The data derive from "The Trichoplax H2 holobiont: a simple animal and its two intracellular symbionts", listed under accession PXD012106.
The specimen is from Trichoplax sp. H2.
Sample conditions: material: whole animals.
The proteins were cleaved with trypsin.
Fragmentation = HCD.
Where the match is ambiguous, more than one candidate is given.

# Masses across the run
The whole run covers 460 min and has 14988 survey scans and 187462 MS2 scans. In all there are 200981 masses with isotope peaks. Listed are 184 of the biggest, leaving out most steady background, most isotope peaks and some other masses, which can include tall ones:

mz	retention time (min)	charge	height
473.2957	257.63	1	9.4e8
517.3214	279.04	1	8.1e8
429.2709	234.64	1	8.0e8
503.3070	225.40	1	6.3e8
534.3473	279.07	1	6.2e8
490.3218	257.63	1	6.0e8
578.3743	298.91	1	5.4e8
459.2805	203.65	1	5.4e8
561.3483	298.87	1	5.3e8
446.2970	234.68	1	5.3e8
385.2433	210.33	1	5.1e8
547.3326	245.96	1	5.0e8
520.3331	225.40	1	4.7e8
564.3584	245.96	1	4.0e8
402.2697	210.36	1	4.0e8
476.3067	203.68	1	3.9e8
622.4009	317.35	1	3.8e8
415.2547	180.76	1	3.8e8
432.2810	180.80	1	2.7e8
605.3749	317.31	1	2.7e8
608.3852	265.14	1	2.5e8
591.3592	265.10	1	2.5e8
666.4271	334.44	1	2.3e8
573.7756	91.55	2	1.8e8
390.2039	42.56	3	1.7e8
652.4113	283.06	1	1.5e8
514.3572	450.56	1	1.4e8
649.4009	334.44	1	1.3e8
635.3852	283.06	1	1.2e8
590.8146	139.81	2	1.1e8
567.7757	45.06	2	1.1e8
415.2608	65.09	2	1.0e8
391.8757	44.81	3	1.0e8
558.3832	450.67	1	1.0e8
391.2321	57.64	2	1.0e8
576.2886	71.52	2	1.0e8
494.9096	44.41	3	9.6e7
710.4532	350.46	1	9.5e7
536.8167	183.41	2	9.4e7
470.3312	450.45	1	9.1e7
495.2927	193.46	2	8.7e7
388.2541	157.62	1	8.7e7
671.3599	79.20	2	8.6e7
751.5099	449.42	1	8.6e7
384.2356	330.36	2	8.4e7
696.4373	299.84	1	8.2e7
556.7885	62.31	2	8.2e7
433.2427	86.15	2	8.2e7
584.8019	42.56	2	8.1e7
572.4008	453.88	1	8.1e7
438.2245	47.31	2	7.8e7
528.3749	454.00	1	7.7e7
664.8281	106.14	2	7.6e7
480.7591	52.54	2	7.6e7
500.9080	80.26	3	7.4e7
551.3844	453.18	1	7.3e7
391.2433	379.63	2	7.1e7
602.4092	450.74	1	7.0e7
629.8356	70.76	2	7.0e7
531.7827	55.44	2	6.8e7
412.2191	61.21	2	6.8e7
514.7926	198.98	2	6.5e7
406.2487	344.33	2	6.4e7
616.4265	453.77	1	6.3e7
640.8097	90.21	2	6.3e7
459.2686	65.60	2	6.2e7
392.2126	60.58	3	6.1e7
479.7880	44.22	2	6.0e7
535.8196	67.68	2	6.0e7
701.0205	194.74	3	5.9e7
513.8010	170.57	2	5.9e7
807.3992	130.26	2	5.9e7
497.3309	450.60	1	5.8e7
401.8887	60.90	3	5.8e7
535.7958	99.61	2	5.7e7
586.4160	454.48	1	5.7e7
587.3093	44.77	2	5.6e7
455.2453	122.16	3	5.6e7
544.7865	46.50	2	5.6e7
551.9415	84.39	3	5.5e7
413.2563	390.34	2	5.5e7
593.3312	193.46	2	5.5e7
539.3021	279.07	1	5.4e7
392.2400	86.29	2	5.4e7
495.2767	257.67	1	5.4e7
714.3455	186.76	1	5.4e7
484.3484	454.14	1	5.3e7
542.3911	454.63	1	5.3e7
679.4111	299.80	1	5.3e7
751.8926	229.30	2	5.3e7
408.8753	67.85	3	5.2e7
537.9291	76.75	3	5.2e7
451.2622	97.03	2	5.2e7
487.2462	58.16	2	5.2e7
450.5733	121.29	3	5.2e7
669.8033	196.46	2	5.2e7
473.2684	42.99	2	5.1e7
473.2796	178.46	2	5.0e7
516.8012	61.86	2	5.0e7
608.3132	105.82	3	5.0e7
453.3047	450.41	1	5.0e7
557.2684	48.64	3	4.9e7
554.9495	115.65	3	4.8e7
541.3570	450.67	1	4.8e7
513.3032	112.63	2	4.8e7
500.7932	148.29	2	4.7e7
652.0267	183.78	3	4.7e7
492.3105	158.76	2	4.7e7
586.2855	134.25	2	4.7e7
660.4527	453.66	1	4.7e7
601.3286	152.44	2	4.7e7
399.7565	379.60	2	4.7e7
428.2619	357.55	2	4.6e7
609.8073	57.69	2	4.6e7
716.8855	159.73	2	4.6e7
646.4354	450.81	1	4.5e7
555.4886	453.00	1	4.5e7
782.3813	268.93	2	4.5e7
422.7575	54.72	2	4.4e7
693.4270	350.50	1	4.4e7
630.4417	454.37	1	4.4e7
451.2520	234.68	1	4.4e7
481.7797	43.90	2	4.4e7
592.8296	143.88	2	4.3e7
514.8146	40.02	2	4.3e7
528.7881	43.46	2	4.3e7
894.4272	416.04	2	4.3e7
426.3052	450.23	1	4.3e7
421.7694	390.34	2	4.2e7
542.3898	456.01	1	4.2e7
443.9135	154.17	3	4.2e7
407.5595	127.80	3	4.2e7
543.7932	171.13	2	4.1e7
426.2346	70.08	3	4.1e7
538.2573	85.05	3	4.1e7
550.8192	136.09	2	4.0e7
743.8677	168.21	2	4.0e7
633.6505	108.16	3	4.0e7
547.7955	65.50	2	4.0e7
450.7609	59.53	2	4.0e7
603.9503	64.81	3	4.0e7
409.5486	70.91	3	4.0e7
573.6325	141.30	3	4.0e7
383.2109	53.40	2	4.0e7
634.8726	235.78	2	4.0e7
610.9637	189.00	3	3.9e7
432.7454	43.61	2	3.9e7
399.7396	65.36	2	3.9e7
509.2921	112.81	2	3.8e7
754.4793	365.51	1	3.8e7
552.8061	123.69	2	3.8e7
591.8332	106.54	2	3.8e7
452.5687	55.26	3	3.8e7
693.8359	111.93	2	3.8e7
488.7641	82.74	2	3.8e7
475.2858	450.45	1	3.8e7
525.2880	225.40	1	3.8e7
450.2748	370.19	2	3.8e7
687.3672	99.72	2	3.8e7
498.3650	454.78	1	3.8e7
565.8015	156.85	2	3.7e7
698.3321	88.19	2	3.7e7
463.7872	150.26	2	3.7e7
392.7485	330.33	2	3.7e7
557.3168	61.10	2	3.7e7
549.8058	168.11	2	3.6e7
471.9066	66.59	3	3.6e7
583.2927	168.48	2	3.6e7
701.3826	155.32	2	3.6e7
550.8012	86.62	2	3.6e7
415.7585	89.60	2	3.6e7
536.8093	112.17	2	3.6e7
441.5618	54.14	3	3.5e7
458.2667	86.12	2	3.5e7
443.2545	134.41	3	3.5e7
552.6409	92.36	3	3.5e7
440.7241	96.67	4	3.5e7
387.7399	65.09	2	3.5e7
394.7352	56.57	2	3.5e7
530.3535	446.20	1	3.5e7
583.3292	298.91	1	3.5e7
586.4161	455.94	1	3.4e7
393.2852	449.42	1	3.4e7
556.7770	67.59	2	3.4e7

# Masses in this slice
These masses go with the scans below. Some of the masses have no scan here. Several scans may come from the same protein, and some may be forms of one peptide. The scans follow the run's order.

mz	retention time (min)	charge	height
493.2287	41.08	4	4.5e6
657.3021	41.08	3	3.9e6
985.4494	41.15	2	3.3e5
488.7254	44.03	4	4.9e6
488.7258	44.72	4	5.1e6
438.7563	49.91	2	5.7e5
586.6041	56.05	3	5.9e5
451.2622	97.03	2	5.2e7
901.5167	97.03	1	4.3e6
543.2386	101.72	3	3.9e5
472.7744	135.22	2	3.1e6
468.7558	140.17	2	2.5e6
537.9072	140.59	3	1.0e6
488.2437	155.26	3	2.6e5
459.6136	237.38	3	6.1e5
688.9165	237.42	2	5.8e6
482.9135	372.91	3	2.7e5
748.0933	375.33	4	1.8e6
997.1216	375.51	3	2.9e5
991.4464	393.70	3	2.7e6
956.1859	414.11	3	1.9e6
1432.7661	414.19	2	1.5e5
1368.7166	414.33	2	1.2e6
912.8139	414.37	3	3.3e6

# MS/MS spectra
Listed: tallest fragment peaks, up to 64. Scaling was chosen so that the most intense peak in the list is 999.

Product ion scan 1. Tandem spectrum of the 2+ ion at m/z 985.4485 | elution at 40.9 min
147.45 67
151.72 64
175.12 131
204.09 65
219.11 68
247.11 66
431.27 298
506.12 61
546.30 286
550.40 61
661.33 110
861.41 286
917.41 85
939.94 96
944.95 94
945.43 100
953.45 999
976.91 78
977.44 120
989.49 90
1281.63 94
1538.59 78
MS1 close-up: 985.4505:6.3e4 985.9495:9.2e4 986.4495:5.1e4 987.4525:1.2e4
Candidates, best first: {"M[+15.9949]VNEAEQYKAEDDKQR": "90%"}
From: Heat shock cognate protein 70 (TRIADDRAFT_38294, B3S8M5, Trichoplax adhaerens)
Assigned peaks:
prec-CH4SO 2+ 953.45
y3 431.27
y7 861.41
y4 546.30
y1 175.12
y5 661.33
y8 989.49
a2 219.11
b2 247.11

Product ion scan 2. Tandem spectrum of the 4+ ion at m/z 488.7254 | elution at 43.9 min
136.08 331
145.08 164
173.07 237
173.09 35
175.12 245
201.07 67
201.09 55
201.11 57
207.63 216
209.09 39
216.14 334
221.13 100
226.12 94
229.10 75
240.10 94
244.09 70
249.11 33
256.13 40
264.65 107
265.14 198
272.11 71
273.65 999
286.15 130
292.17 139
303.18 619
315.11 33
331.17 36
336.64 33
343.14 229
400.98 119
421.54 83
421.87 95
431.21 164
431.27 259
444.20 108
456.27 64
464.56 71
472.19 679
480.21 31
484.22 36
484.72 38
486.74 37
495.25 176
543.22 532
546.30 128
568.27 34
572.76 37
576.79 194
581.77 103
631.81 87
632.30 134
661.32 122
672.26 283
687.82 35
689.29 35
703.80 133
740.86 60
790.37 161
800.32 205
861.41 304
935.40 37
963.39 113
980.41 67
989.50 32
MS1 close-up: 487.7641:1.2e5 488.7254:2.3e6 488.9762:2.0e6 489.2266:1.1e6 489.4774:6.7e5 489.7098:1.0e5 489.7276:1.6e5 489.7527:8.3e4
Compared with scan 1, this peptide measures about 18.01 Da lighter. Shared peaks include scan 1's y1, y3, y4, y5, y7 and y8.
Candidates, best first: {"M[+15.9949]VNE[-18.0106]AEQYKAEDDKQR": "60%", "something unlisted": "40%"}
From: Heat shock cognate protein 70 (TRIADDRAFT_38294, B3S8M5, Trichoplax adhaerens), if the peptide is right
Assigned peaks:
y4 2+ 273.65
b4 472.19
y2 303.18
b5 543.22
y3 2+ 216.14
Imm-Y 136.08
y7 861.41
b6 672.26
y3 431.27
y1 175.12
b3-H2O 343.14
y3-NH3 2+ 207.63
b7 800.32
y4-NH3 2+ 265.14
y9 2+ 576.79
y8 2+ 495.25
y7 2+ 431.21
y6 790.37
YK internal 292.17
y10-NH3 2+ 632.30
b12 2+ 703.80
y2-NH3 286.15
y4 546.30
y5 661.32
b8 963.39
y4-H2O 2+ 264.65
b10 2+ 581.77
y10-H2O 2+ 631.81
b2-H2O 229.10
y12 2+ 740.86
AE internal 201.09
y8-NH3 2+ 486.74
b10-H2O 2+ 572.76
prec-H2O 4+ 484.22
y5 2+ 331.17
AE-CO internal 173.09
y9-NH3 2+ 568.27
y8 989.50

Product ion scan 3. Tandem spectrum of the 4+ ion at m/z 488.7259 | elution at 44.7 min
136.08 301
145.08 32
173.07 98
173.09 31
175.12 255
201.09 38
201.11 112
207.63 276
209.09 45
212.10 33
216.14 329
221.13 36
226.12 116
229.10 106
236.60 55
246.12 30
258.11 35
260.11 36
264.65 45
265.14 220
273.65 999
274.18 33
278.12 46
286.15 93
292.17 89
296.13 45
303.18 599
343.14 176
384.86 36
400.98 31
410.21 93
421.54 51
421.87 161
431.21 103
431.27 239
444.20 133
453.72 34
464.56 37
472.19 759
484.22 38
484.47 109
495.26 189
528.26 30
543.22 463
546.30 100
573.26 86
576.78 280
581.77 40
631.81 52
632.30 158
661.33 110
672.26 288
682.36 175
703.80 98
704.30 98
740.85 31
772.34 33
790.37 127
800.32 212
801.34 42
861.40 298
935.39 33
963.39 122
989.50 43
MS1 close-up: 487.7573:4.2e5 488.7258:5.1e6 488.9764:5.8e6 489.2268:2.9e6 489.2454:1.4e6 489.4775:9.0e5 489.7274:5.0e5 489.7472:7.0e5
Against scan 1, this peptide measures about 18.01 Da lighter. Recurring here: scan 1's y1, y3, y4, y5, y7 and y8.
Candidates, best first: {"M[+15.9949]VNE[-18.0106]AEQYKAEDDKQR": "55%", "something unlisted": "45%"}
From: Heat shock cognate protein 70 (TRIADDRAFT_38294, B3S8M5, Trichoplax adhaerens), if the peptide is right
Assigned peaks:
y4 2+ 273.65
b4 472.19
y2 303.18
b5 543.22
y3 2+ 216.14
Imm-Y 136.08
y7 861.40
b6 672.26
y9 2+ 576.78
y3-NH3 2+ 207.63
y1 175.12
y3 431.27
y4-NH3 2+ 265.14
b7 800.32
y8 2+ 495.26
b3-H2O 343.14
y10-NH3 2+ 632.30
y6 790.37
b8 963.39
y5 661.33
prec-NH3 4+ 484.47
b2-H2O 229.10
y7 2+ 431.21
y4 546.30
b12 2+ 13C 704.30
b12 2+ 703.80
y2-NH3 286.15
YK internal 292.17
y10-H2O 2+ 631.81
y4-H2O 2+ 264.65
y8 989.50
b10 2+ 581.77
AE internal 201.09
prec-H2O 4+ 484.22
y9 3+ 384.86
EQ internal 258.11
a8 935.39
y12 2+ 740.85
AE-CO internal 173.09

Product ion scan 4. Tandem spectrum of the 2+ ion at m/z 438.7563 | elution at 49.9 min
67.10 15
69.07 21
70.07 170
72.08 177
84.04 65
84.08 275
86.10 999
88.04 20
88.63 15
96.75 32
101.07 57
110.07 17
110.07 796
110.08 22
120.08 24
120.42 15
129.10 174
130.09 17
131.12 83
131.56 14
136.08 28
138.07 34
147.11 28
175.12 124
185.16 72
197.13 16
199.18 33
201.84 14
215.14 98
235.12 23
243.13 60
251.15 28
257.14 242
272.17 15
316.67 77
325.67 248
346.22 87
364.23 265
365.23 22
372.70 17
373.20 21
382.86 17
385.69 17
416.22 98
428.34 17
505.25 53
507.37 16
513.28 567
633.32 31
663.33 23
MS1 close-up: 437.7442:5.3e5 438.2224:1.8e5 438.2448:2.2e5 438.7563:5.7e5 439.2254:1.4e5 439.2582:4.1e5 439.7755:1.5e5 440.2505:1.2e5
Candidates, best first: {"LLHPPSGR": "90%"}
From: Adenylate kinase (TRIADDRAFT_50996, B3SA53, Trichoplax adhaerens)
Assigned peaks:
Imm-L/I 86.10
Imm-H 110.07
y5 513.28
b3 364.23
y6 2+ 325.67
y5 2+ 257.14
Imm-P 70.07
y1 175.12
y4 416.22
b3-H2O 346.22
y6-H2O 2+ 316.67
a2 199.18
LH internal 251.15
HP internal 235.12

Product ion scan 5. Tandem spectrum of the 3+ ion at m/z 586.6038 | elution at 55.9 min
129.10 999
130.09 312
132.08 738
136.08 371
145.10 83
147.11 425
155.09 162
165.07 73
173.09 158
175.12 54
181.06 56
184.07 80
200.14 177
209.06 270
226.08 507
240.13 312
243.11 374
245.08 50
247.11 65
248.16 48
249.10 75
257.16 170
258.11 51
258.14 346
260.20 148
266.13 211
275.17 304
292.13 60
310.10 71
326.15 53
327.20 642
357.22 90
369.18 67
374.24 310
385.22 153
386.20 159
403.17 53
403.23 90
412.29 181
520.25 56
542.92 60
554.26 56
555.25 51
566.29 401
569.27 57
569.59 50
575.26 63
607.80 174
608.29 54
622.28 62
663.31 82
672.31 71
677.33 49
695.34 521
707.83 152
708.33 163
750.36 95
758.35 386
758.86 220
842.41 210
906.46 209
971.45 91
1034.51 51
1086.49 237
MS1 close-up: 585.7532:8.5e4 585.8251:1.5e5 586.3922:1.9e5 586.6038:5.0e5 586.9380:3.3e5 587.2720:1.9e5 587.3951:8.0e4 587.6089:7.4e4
Candidates, best first: {"NQTAEKDEFEYQQK": "99%"}
From: Heat shock cognate protein 70 (TRIADDRAFT_38294, B3S8M5, Trichoplax adhaerens)
Assigned peaks:
y1-H2O 129.10
y5 695.34
b2-NH3 226.08
y1 147.11
y4 566.29
y12 2+ 758.35
b2 243.11
Imm-Y 136.08
y2-NH3 258.14
y1-NH3 130.09
y2 275.17
y8 1086.49
y6 842.41
y9 2+ 607.80
y2-H2O 257.16
y11 2+ 13C 708.33
y3-NH3 386.20
TA internal 173.09
y3-H2O 385.22
y11 2+ 707.83
y7 971.45
y3 403.23
TA-CO internal 145.10
y10-H2O 2+ 663.31
y10 2+ 672.31
YQ internal 292.13
b3-H2O 326.15
DE internal 245.08
y5-H2O 677.33

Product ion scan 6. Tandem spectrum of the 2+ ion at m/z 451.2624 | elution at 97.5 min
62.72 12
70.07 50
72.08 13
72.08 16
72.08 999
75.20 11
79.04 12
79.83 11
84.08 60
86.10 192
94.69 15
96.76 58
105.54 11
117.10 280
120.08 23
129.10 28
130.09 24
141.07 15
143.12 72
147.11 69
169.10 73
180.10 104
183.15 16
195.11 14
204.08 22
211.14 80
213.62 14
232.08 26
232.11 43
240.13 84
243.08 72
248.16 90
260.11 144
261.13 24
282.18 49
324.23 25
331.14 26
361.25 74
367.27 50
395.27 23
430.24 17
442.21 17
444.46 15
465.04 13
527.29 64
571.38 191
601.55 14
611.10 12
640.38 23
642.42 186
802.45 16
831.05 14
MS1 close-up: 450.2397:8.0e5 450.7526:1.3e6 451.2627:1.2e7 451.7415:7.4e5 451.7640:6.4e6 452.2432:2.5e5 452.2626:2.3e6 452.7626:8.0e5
Candidates, best first: {"VC[+57.0215]APIITK": "99%"}
From: Heat shock cognate protein 70 (TRIADDRAFT_38294, B3S8M5, Trichoplax adhaerens)
Assigned peaks:
Imm-V 72.08
Imm-L/I 86.10
y5 571.38
y6 642.42
b2 260.11
y2 248.16
PI internal 211.14
y3 361.25
AP internal 169.10
y1 147.11
Imm-K-NH3 84.08
Imm-P 70.07
API internal 282.18
a2 232.11
y1-H2O 129.10
b3 331.14
C[+57.0215]A internal 232.08
PII internal 324.23
y1-NH3 130.09
APII internal 395.27
C[+57.0215]A-CO internal 204.08
C[+57.0215]API internal 442.21
y7 802.45
PI-CO internal 183.15

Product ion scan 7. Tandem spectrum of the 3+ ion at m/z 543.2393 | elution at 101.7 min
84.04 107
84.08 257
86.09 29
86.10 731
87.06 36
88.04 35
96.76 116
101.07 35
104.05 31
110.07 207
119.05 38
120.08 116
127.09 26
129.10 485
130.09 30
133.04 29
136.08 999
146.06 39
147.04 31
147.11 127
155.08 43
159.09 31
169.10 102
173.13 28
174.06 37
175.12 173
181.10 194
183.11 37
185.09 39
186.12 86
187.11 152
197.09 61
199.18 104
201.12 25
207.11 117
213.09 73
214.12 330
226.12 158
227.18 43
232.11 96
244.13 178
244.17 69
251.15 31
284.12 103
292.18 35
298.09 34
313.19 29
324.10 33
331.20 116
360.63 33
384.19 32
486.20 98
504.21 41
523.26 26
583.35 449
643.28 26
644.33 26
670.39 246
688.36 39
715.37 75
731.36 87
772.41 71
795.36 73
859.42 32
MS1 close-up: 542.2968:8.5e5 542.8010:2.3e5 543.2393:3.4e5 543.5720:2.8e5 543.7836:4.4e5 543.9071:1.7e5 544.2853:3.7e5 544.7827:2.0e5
Candidates, best first: {"YC[+57.0215]VC[+57.0215]HLSTGDM[+15.9949]LR": "90%"}
From: Adenylate kinase (TRIADDRAFT_50996, B3SA53, Trichoplax adhaerens)
Assigned peaks:
Imm-Y 136.08
Imm-L/I 86.10
Imm-H 110.07
y1 175.12
y7-CH4SO 731.36
y7 795.36
Imm-D 88.04
b2 324.10
b5 2+ 360.63
Imm-M 104.05
Imm-C(cam) 133.04
y9 2+ 523.26
y6-CH4SO 644.33

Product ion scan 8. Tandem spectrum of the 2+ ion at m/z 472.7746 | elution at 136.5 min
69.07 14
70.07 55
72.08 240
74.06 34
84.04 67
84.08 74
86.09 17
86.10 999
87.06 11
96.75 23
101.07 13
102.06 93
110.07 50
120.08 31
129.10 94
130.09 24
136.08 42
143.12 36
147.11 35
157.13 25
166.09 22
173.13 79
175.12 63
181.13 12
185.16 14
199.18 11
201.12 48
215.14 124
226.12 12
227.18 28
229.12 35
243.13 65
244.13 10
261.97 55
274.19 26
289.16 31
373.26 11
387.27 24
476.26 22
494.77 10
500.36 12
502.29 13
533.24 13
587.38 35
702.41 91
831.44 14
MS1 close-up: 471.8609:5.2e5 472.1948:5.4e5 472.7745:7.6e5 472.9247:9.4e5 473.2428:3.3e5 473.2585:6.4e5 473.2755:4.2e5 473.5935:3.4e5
Candidates, best first: {"IEDSLLVR": "98%"}
From: Adenylate kinase (TRIADDRAFT_50996, B3SA53, Trichoplax adhaerens)
Assigned peaks:
Imm-L/I 86.10
Imm-V 72.08
a2 215.14
Imm-E 102.06
y6 702.41
SL-CO internal 173.13
Imm-E-H2O 84.04
b2 243.13
y1 175.12
SL internal 201.12
y5 587.38
LL internal 227.18
y2 274.19
y3 387.27
y7 831.44
y4 500.36
LL-CO internal 199.18

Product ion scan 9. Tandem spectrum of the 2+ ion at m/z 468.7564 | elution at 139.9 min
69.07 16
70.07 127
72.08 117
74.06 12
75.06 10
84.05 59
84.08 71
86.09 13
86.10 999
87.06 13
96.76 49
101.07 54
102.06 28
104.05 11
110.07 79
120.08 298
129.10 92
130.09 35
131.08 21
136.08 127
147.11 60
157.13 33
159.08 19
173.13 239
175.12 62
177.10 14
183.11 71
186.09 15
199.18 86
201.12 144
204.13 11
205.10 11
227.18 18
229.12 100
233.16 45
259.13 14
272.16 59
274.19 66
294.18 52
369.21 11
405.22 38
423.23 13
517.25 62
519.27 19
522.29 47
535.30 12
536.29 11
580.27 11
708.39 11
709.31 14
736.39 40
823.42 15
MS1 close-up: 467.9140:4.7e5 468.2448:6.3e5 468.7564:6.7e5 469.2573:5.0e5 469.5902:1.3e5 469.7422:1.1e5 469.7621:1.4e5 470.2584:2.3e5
Candidates, best first: {"LDSVVEFK": "99%"}
From: Adenylate kinase (TRIADDRAFT_50996, B3SA53, Trichoplax adhaerens)
Assigned peaks:
Imm-L/I 86.10
Imm-F 120.08
a2 201.12
Imm-V 72.08
b2 229.12
y1-H2O 129.10
Imm-K-NH3 84.08
y1 147.11
Imm-E-H2O 84.05
y2 294.18
y4 522.29
y3-H2O 405.22
y1-NH3 130.09
Imm-E 102.06
y7 823.42
y3 423.23
y6 708.39

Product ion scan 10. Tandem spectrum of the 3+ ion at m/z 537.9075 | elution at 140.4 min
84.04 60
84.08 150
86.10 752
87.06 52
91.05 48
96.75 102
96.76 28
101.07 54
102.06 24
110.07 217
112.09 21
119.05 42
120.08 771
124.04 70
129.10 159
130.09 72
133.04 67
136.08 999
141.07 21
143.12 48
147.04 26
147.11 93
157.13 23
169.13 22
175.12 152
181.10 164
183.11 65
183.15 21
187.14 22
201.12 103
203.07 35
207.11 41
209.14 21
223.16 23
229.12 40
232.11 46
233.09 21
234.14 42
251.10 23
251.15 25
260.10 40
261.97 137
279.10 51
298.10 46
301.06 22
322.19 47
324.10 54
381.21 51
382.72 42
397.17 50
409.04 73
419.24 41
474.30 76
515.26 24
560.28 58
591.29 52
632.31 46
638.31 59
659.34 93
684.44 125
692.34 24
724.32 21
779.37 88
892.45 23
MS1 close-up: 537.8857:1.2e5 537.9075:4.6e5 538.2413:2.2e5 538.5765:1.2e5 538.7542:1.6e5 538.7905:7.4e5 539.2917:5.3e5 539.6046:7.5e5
Against scan 7, this peptide measures about 16.00 Da lighter. Recurring here: that scan's b2 and y1. Shifted by that mass, divided by the ion's charge: scan 7's y7 to 779.37, y9 2+ to 515.26.
Candidates, best first: {"YC[+57.0215]VC[+57.0215]HLSTGDMLR": "99%"}
From: Adenylate kinase (TRIADDRAFT_50996, B3SA53, Trichoplax adhaerens)
Assigned peaks:
Imm-Y 136.08
Imm-L/I 86.10
Imm-H 110.07
y1 175.12
y7 779.37
Imm-C(cam) 133.04
b2 324.10
y5 591.29
VC[+57.0215]H internal 397.17
y3 419.24
y6 692.34
y9 2+ 515.26
y8 892.45
Imm-R-NH3 112.09

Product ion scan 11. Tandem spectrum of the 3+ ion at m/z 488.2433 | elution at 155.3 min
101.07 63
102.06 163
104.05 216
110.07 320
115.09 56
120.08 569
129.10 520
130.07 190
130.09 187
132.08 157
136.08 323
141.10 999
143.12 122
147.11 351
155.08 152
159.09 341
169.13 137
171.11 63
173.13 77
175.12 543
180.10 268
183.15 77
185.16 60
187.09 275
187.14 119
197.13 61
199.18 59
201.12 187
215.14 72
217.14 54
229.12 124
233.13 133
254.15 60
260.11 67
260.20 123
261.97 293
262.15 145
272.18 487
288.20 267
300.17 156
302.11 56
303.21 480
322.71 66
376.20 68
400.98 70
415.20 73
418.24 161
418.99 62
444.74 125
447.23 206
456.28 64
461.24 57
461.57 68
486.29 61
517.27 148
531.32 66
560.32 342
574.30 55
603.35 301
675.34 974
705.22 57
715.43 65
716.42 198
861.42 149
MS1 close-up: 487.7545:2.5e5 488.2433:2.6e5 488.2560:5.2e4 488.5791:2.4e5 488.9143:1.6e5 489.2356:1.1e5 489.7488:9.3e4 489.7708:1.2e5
Candidates, best first: {"QADM[+15.9949]LDELLDKR": "90%"}
From: Adenylate kinase (TRIADDRAFT_50996, B3SA53, Trichoplax adhaerens)
Assigned peaks:
y1 175.12
y2 303.21
Imm-M 104.05
Imm-E 102.06
y3 418.24
y7 2+ 444.74
y4 531.32
y5 2+ 322.71
a1 101.07

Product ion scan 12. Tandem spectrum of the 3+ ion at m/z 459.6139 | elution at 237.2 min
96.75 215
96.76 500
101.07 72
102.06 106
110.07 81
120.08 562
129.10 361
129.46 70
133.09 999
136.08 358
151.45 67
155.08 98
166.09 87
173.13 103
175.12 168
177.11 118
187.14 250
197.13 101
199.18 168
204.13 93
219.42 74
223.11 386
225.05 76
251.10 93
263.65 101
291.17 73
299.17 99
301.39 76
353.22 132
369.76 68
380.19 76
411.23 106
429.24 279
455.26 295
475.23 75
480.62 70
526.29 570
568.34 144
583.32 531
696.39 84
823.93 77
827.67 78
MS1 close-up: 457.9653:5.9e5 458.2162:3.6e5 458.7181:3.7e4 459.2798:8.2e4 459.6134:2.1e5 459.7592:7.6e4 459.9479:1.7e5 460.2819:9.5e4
Candidates, best first: {"IGVNAILLGPPGAGK": "90%"}
From: Adenylate kinase (TRIADDRAFT_50996, B3SA53, Trichoplax adhaerens)
Assigned peaks:
y6 526.29
y7 583.32
y1-H2O 129.10
b5 455.26
y5 429.24
b6 568.34
y6 2+ 263.65
NAI internal 299.17
y2 204.13

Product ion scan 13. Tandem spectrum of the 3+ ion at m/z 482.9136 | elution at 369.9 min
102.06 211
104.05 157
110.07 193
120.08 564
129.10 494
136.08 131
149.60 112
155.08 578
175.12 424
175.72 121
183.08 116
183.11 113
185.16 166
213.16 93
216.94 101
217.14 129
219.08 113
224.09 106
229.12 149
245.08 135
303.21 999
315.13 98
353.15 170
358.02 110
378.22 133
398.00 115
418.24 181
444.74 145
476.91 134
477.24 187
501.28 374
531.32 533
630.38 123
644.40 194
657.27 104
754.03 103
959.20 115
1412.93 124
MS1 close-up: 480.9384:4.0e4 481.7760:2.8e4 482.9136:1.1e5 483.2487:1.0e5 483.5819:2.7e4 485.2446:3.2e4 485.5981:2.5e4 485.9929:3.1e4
Against scan 11, this peptide measures about 15.99 Da lighter. The peaks in common include that scan's y1, y2, y3, y4 and y7 2+.
Candidates, best first: {"QADMLDELLDKR": "99%"}
From: Adenylate kinase (TRIADDRAFT_50996, B3SA53, Trichoplax adhaerens)
Assigned peaks:
y2 303.21
y4 531.32
y1 175.12
y8 2+ 501.28
Imm-E 102.06
y5 644.40
prec-NH3 3+ 477.24
y3 418.24
Imm-M 104.05
LD internal 229.12
y7 2+ 444.74
DE internal 245.08
prec-H2O 3+ 476.91
y6-H2O 2+ 378.22
b2-NH3 183.08
b6-NH3 657.27
b3 315.13

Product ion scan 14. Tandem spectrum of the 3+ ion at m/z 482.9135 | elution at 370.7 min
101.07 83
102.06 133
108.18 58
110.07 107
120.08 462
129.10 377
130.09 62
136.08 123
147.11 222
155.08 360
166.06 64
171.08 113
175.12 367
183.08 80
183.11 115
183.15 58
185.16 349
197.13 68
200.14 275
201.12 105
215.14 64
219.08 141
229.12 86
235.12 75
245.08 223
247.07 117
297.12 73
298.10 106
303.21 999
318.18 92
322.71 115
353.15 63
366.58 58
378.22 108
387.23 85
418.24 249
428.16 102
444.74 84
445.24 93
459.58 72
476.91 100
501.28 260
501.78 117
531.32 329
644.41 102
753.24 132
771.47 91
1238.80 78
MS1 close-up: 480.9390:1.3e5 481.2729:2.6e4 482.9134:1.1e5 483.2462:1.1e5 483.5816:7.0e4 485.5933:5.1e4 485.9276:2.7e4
Same precursor as scan 13. Shared peaks include that scan's y1, y2, y3, y4, y5, y7 2+ and y8 2+.
Candidates, best first: {"QADMLDELLDKR": "99%"}
From: Adenylate kinase (TRIADDRAFT_50996, B3SA53, Trichoplax adhaerens)
Assigned peaks:
y2 303.21
y1 175.12
y4 531.32
y8 2+ 501.28
y3 418.24
DE internal 245.08
DM-CO internal 219.08
Imm-E 102.06
DM internal 247.07
y5 2+ 322.71
y6-H2O 2+ 378.22
b3-NH3 298.10
LD-CO internal 201.12
y5 644.41
b4-H2O 428.16
prec-H2O 3+ 476.91
y7 2+ 13C 445.24
LD internal 229.12
y6 2+ 387.23
y7 2+ 444.74
a1 101.07
b2-NH3 183.08
b3-H2O 297.12

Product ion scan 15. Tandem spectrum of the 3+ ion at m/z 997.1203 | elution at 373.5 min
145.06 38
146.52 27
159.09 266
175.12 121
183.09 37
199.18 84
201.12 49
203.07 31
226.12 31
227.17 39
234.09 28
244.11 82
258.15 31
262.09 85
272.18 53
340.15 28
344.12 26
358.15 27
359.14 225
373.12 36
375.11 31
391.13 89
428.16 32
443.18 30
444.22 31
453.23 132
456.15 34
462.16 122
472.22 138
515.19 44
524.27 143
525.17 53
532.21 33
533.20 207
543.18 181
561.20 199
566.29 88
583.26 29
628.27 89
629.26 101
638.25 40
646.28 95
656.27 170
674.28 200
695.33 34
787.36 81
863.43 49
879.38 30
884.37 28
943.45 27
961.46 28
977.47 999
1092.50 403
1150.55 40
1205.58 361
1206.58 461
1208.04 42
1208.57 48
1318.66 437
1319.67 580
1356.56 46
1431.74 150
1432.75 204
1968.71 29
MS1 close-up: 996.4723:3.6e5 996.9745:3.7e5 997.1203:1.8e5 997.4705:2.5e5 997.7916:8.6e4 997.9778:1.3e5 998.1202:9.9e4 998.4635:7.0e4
Candidates, best first: {"C[+57.0215]TEALDWLDKNQTAEKDEFEYQQK": "90%"}
From: Heat shock cognate protein 70 (TRIADDRAFT_38294, B3S8M5, Trichoplax adhaerens)
Assigned peaks:
Imm-W 159.09
b4 462.16
b3 391.13
y4 566.29
b2 262.09
y18 2+ 1150.55
b3-H2O 373.12
y5 695.33
y2-NH3 258.15
b15-H2O 2+ 879.38
a2 234.09
y15 2+ 943.45

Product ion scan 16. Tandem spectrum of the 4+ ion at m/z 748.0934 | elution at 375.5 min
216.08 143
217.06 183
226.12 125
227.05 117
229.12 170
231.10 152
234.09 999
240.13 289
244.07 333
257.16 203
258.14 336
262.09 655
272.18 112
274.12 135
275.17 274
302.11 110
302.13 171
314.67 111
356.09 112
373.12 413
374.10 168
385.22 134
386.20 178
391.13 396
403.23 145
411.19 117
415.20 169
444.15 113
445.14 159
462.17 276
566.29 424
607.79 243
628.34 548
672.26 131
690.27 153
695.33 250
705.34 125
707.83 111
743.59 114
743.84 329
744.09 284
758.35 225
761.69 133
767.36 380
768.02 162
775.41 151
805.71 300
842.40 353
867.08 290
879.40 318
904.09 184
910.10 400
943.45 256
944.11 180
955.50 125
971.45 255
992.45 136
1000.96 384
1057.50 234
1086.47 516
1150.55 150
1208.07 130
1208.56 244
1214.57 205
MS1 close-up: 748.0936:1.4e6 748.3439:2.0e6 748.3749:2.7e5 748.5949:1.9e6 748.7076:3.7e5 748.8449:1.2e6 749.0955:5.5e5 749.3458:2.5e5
Same neutral mass as scan 15, at another charge, but 2 min later. Shared peaks include that scan's b2, b3, b4, y4, y5, y15 2+ and y18 2+.
Candidates, best first: {"C[+57.0215]TEALDWLDKNQTAEKDEFEYQQK": "99%"}
From: Heat shock cognate protein 70 (TRIADDRAFT_38294, B3S8M5, Trichoplax adhaerens)
Assigned peaks:
a2 234.09
b2 262.09
y8 1086.47
y4 566.29
b3-H2O 373.12
y22 3+ 910.10
b3 391.13
y16 2+ 1000.96
y18 3+ 767.36
y6 842.40
y2-NH3 258.14
b2-H2O 244.07
prec-NH3 4+ 743.84
y14 2+ 879.40
y19 3+ 805.71
y21 3+ 867.08
prec-NH3 4+ 13C 744.09
b4 462.17
y2 275.17
y15 2+ 943.45
y7 971.45
y5 695.33
y9 2+ 607.79
y17 2+ 1057.50
y12 2+ 758.35
y9 1214.57
y2-H2O 257.16
y3-NH3 386.20
TEA internal 302.13
LD internal 229.12
LDW internal 415.20
b6 690.27
TE internal 231.10
y18 2+ 1150.55
y3 403.23
y16-NH3 2+ 992.45
y3-H2O 385.22
y17 3+ 705.34
prec-H2O 4+ 743.59
b4-H2O 444.15
y11 2+ 707.83

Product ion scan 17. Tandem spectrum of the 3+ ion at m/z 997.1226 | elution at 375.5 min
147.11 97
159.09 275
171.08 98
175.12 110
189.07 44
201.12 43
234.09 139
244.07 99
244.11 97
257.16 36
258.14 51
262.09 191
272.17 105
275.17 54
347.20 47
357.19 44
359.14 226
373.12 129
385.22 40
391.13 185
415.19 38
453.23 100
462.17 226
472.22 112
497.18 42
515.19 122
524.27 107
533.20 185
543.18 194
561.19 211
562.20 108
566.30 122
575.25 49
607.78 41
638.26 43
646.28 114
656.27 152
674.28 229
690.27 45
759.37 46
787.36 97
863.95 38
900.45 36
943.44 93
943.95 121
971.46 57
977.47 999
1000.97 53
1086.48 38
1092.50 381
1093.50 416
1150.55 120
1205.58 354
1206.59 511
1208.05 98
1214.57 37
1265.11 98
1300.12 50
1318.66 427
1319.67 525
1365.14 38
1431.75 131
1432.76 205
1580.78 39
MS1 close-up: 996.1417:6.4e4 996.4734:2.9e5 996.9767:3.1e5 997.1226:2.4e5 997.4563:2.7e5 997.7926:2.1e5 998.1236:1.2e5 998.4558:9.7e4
Same neutral mass as scan 16, in a different charge state and at about the same time. Recurring here: scan 16's y4, y7, y8, y9, y9 2+, y15 2+, y16 2+ and y18 2+.
Candidates, best first: {"C[+57.0215]TEALDWLDKNQTAEKDEFEYQQK": "99%"}
From: Heat shock cognate protein 70 (TRIADDRAFT_38294, B3S8M5, Trichoplax adhaerens)
Assigned peaks:
Imm-W 159.09
b4 462.17
b2 262.09
b3 391.13
a2 234.09
b3-H2O 373.12
y4 566.30
b16-NH3 2+ 943.95
y18 2+ 1150.55
b2-H2O 244.07
y19 2+ 1208.05
y1 147.11
y15 2+ 943.44
y7 971.46
y2 275.17
y16 2+ 1000.97
y2-NH3 258.14
y21 2+ 1300.12
b5 575.25
b6 690.27
y9 2+ 607.78
y3-H2O 385.22
NQTA internal 415.19
y8 1086.48
y9 1214.57
y2-H2O 257.16

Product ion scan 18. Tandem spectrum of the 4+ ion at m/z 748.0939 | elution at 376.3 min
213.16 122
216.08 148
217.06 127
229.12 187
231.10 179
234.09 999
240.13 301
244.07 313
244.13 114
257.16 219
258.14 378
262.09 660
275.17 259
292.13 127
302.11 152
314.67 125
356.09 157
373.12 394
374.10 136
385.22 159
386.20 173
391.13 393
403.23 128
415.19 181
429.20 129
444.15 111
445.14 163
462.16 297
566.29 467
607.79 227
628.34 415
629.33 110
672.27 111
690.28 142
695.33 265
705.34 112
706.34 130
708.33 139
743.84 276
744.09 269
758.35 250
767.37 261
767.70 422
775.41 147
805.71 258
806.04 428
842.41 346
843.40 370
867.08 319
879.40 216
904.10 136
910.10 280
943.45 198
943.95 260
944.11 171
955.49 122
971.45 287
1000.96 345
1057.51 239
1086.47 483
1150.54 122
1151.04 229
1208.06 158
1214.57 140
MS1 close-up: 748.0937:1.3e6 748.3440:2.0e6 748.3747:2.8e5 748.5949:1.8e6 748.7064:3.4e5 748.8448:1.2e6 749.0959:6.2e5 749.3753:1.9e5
Same neutral mass as scan 17, in a different charge state. Recurring here: that scan's y7, y8, y9, y9 2+, y15 2+, y16 2+, y18 2+ and y19 2+.
Candidates, best first: {"C[+57.0215]TEALDWLDKNQTAEKDEFEYQQK": "99%"}
From: Heat shock cognate protein 70 (TRIADDRAFT_38294, B3S8M5, Trichoplax adhaerens)
Assigned peaks:
a2 234.09
b2 262.09
y8 1086.47
y4 566.29
y19 3+ 13C 806.04
y18 3+ 13C 767.70
b3-H2O 373.12
b3 391.13
y2-NH3 258.14
y20 3+ 843.40
y6 842.41
y16 2+ 1000.96
y21 3+ 867.08
b2-H2O 244.07
b4 462.16
y7 971.45
y22 3+ 910.10
prec-NH3 4+ 743.84
prec-NH3 4+ 13C 744.09
y5 695.33
y18 3+ 767.37
y15 2+ 13C 943.95
y2 275.17
y19 3+ 805.71
y12 2+ 758.35
y17 2+ 1057.51
y18 2+ 13C 1151.04
y9 2+ 607.79
y2-H2O 257.16
y14 2+ 879.40
y15 2+ 943.45
LD internal 229.12
LDW internal 415.19
TE internal 231.10
y3-NH3 386.20
y3-H2O 385.22
y19 2+ 1208.06
DW internal 302.11
b6 690.28
y9 1214.57
EALD internal 429.20
y3 403.23
YQ internal 292.13
y18 2+ 1150.54
DK internal 244.13
y17 3+ 705.34
b6-H2O 672.27
b4-H2O 444.15

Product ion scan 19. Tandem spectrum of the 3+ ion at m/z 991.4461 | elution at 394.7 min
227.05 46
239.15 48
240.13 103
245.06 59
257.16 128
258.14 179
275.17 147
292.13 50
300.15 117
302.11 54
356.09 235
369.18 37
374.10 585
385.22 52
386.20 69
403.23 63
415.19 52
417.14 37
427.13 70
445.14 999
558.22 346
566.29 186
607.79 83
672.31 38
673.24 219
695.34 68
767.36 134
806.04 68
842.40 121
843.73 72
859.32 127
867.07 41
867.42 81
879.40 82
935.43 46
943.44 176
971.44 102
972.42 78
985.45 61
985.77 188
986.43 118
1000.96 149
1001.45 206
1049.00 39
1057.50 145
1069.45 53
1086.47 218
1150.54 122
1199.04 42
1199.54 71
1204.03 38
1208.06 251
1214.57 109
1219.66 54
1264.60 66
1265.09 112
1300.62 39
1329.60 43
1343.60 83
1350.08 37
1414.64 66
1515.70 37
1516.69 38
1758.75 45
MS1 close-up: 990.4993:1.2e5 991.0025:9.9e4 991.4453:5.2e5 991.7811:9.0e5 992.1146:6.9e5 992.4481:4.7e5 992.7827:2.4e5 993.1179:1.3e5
Against scan 15, this peptide measures about 17.02 Da lighter. The peaks in common include that scan's y4, y5, y15 2+ and y18 2+. Moved by the same mass: scan 15's b2 to 245.06, b3 to 374.10, b4 to 445.14.
Candidates, best first: {"C[+39.9949]TEALDWLDKNQTAEKDEFEYQQK": "75%", "something unlisted": "25%"}
From: Heat shock cognate protein 70 (TRIADDRAFT_38294, B3S8M5, Trichoplax adhaerens), if the peptide is right
Assigned peaks:
b4 445.14
b3 374.10
b5 558.22
y19 2+ 1208.06
b3-H2O 356.09
b6 673.24
y8 1086.47
b17 2+ 1001.45
prec-NH3 3+ 985.77
y4 566.29
y2-NH3 258.14
y15 2+ 943.44
y16 2+ 1000.96
y2 275.17
y17 2+ 1057.50
y2-H2O 257.16
b7 859.32
y18 2+ 1150.54
y6 842.40
ALD internal 300.15
y9 1214.57
y7 971.44
y9 2+ 607.79
y10 1343.60
y14 2+ 879.40
b8 972.42
y19-NH3 2+ 1199.54
b4-H2O 427.13
y3-NH3 386.20
y5 695.34
y11 1414.64
y20 2+ 1264.60
y3 403.23
prec-H2O 3+ 985.45
b2 245.06
DW internal 302.11
y3-H2O 385.22
LDW internal 415.19
YQ internal 292.13
b2-H2O 227.05
b16-NH3 2+ 935.43
b15 1758.75
y19-H2O 2+ 1199.04
y21 3+ 867.07
y17-NH3 2+ 1049.00
b20 2+ 1204.03
y12 13C 1516.69
y10 2+ 672.31
a4 417.14
y12 1515.70

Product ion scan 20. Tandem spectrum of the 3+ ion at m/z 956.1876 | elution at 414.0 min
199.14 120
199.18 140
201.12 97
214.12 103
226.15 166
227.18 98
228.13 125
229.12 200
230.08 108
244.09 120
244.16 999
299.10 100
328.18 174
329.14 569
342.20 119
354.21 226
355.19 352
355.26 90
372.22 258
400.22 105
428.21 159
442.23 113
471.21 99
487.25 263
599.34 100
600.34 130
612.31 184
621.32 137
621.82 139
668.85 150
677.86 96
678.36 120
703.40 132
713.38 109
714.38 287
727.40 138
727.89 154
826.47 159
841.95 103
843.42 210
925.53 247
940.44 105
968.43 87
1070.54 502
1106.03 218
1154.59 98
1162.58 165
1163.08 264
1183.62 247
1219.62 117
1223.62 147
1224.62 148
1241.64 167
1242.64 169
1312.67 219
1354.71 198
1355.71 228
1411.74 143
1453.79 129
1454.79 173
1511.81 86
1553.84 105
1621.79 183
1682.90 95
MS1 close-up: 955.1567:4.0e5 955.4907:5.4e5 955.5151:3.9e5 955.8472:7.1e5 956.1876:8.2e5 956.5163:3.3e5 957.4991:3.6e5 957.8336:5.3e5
Candidates, best first: {"KIIDEGGLVNDSIVVELINENLDQPK at M+2": "90%"}
From: Adenylate kinase (TRIADDRAFT_50996, B3SA53, Trichoplax adhaerens)
Assigned peaks:
y2 244.16
VND internal 329.14
y9 1070.54
y3-NH3 355.19
y6 714.38
y4 487.25
y3 372.22
b9 925.53
y10 1183.62
b13 13C 1355.71
y3-H2O 354.21
y11 1312.67
y7 843.42
ID internal 229.12
b13 1354.71
b12-H2O 2+ 612.31
VVE internal 328.18
b14 13C 1454.79
b12 13C 1242.64
b12 1241.64
y2-H2O 226.15
b8 826.47
b14 2+ 13C 727.89
b13-H2O 2+ 668.85
b12-NH3 1224.62
b12-H2O 1223.62
y12 1411.74
II-CO internal 199.18
b12 2+ 13C 621.82
b14 2+ 727.40
b12 2+ 621.32
y5 600.34
b14 1453.79
IN internal 228.13
NE internal 244.09
VV internal 199.14
b13 2+ 13C 678.36
IID internal 342.20
LVND internal 442.23
b7 713.38
ND internal 230.08
y8-NH3 940.44
VN internal 214.12
b5 599.34
b11 1154.59
II internal 227.18
SI internal 201.12
b13 2+ 677.86
b3 355.26

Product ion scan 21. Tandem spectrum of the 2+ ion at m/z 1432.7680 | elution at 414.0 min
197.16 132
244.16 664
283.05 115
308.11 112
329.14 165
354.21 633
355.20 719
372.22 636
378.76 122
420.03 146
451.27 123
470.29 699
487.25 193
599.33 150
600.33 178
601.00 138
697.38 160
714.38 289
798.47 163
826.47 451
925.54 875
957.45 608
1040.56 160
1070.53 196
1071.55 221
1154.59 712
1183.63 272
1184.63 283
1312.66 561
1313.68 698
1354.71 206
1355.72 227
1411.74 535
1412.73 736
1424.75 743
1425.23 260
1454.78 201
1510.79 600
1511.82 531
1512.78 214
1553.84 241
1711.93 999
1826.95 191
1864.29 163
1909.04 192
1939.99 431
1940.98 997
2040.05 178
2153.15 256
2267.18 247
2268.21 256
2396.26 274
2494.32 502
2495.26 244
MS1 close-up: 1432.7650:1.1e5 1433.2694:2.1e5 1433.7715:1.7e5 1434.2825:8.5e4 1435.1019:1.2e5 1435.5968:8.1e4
Candidates, best first: {"KIIDEGGLVNDSIVVELINENLDQPK": "99%"}
From: Adenylate kinase (TRIADDRAFT_50996, B3SA53, Trichoplax adhaerens)
Assigned peaks:
b9 925.54
y3-NH3 355.20
b11 1154.59
b4 470.29
y2 244.16
y3 372.22
y3-H2O 354.21
y8 957.45
y13 1510.79
y11 1312.66
y12 1411.74
b8 826.47
y17 1939.99
y6 714.38
y10 13C 1184.63
y10 1183.63
b13 13C 1355.72
b13 1354.71
y9 1070.53
y4 487.25
y5 600.33
VND internal 329.14
a8 798.47
b5 599.33

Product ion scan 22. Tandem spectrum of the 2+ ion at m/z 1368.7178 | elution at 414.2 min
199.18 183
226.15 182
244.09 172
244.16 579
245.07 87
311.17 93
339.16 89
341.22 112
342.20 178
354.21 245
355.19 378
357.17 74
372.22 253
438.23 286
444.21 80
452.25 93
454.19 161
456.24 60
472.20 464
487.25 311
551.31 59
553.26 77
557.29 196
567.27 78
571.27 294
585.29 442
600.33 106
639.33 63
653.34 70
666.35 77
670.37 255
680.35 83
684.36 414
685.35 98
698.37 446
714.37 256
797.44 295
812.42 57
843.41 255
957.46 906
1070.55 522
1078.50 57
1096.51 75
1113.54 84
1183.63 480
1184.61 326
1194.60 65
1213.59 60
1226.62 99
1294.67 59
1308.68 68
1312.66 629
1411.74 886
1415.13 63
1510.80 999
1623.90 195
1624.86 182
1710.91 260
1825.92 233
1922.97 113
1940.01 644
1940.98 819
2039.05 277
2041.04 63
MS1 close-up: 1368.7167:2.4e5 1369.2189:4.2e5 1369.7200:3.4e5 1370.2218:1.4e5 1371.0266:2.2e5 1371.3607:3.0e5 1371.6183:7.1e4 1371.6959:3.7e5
Compared with scan 21, this peptide measures about 128.10 Da lighter. Recurring here: scan 21's y6, y8, y9, y10, y11, y12, y13 and y17. Moved by the same mass: scan 21's b4 to 342.20 (b3 here), b8 to 698.37 (b7 here), b9 to 797.44 (b8 here), b13 to 1226.62 (b12 here).
Candidates, best first: {"IIDEGGLVNDSIVVELINENLDQPK": "99%"}
From: Adenylate kinase (TRIADDRAFT_50996, B3SA53, Trichoplax adhaerens)
Assigned peaks:
y13 1510.80
y8 957.46
y12 1411.74
y17 1940.01
y11 1312.66
y2 244.16
y9 1070.55
y10 1183.63
ENLD internal 472.20
b7 698.37
b6 585.29
y3-NH3 355.19
y4 487.25
b8 797.44
y18 2039.05
y15 1710.91
y6 714.37
a7 670.37
y7 843.41
y3 372.22
y3-H2O 354.21
y16 1825.92
a6 557.29
y14 1623.90
a2 199.18
y2-H2O 226.15
b3 342.20
NE internal 244.09
y17-NH3 1922.97
LIN internal 341.22
y5 600.33
b12 1226.62
INE-H2O internal 339.16
DE internal 245.07
b11 1113.54
b7-H2O 680.35
b6-H2O 567.27
b11-NH3 1096.51
INE internal 357.17
b13-NH3 1308.68
y11-H2O 1294.67

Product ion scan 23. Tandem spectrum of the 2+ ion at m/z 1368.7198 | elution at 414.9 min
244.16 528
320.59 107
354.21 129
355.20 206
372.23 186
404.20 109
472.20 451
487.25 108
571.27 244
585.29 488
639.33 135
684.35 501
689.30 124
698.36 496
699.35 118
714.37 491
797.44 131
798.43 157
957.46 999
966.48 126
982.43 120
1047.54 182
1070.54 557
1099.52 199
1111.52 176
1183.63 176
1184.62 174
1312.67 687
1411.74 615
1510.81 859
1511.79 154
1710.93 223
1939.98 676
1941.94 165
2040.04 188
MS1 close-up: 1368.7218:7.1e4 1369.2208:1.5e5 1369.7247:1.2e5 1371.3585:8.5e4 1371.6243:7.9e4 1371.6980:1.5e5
The same precursor as scan 22. The peaks in common include that scan's y8, y9, y10, y11, y12, y13, y15 and y17.
Candidates, best first: {"IIDEGGLVNDSIVVELINENLDQPK": "99%"}
From: Adenylate kinase (TRIADDRAFT_50996, B3SA53, Trichoplax adhaerens)
Assigned peaks:
y8 957.46
y13 1510.81
y11 1312.67
y17 1939.98
y12 1411.74
y9 1070.54
y2 244.16
b7 698.36
y6 714.37
b6 585.29
ENLD internal 472.20
y15 1710.93
y3-NH3 355.20
y3 372.23
y10 1183.63
b8 797.44
y4 487.25

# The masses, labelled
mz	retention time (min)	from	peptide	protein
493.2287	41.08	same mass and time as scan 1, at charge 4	M[+15.9949]VNEAEQYKAEDDKQR	Heat shock cognate protein 70 (B3S8M5)
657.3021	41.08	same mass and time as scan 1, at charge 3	M[+15.9949]VNEAEQYKAEDDKQR	Heat shock cognate protein 70 (B3S8M5)
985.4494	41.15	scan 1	M[+15.9949]VNEAEQYKAEDDKQR	Heat shock cognate protein 70 (B3S8M5)
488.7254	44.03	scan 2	M[+15.9949]VNE[-18.0106]AEQYKAEDDKQR (uncertain)	Heat shock cognate protein 70 (B3S8M5), if the peptide is right
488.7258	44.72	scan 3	M[+15.9949]VNE[-18.0106]AEQYKAEDDKQR (uncertain)	Heat shock cognate protein 70 (B3S8M5), if the peptide is right
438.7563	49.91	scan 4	LLHPPSGR	Adenylate kinase (B3SA53)
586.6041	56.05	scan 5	NQTAEKDEFEYQQK	Heat shock cognate protein 70 (B3S8M5)
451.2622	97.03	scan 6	VC[+57.0215]APIITK	Heat shock cognate protein 70 (B3S8M5)
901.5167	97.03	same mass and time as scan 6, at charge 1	VC[+57.0215]APIITK	Heat shock cognate protein 70 (B3S8M5)
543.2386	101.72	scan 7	YC[+57.0215]VC[+57.0215]HLSTGDM[+15.9949]LR	Adenylate kinase (B3SA53)
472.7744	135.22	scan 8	IEDSLLVR	Adenylate kinase (B3SA53)
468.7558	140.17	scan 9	LDSVVEFK	Adenylate kinase (B3SA53)
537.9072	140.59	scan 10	YC[+57.0215]VC[+57.0215]HLSTGDMLR	Adenylate kinase (B3SA53)
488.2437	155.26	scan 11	QADM[+15.9949]LDELLDKR	Adenylate kinase (B3SA53)
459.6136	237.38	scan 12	IGVNAILLGPPGAGK	Adenylate kinase (B3SA53)
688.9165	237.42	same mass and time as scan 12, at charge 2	IGVNAILLGPPGAGK	Adenylate kinase (B3SA53)
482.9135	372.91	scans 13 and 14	QADMLDELLDKR	Adenylate kinase (B3SA53)
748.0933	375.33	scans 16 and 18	C[+57.0215]TEALDWLDKNQTAEKDEFEYQQK	Heat shock cognate protein 70 (B3S8M5)
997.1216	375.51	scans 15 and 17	C[+57.0215]TEALDWLDKNQTAEKDEFEYQQK	Heat shock cognate protein 70 (B3S8M5)
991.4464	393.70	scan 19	C[+39.9949]TEALDWLDKNQTAEKDEFEYQQK (uncertain)	Heat shock cognate protein 70 (B3S8M5), if the peptide is right
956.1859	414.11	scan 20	KIIDEGGLVNDSIVVELINENLDQPK at M+2	Adenylate kinase (B3SA53)
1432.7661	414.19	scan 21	KIIDEGGLVNDSIVVELINENLDQPK	Adenylate kinase (B3SA53)
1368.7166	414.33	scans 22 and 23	IIDEGGLVNDSIVVELINENLDQPK	Adenylate kinase (B3SA53)
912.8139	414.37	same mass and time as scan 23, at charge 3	IIDEGGLVNDSIVVELINENLDQPK	Adenylate kinase (B3SA53)

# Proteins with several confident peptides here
- Scans 1, 5, 6, 15, 16, 17 and 18: 4 peptides of Heat shock cognate protein 70 (TRIADDRAFT_38294, B3S8M5, Trichoplax adhaerens). These scans cover residues 518-533, 574-597 and 602-609 of its 659 residues. Scans 2, 3 and 19 may belong here too.
- Scans 4, 7, 8, 9, 10, 11, 12, 13, 14, 20, 21, 22 and 23: 8 peptides of Adenylate kinase (TRIADDRAFT_50996, B3SA53, Trichoplax adhaerens). These scans cover residues 18-32, 43-55, 70-95, 111-122, 126-141 and 147-154 of its 243 residues.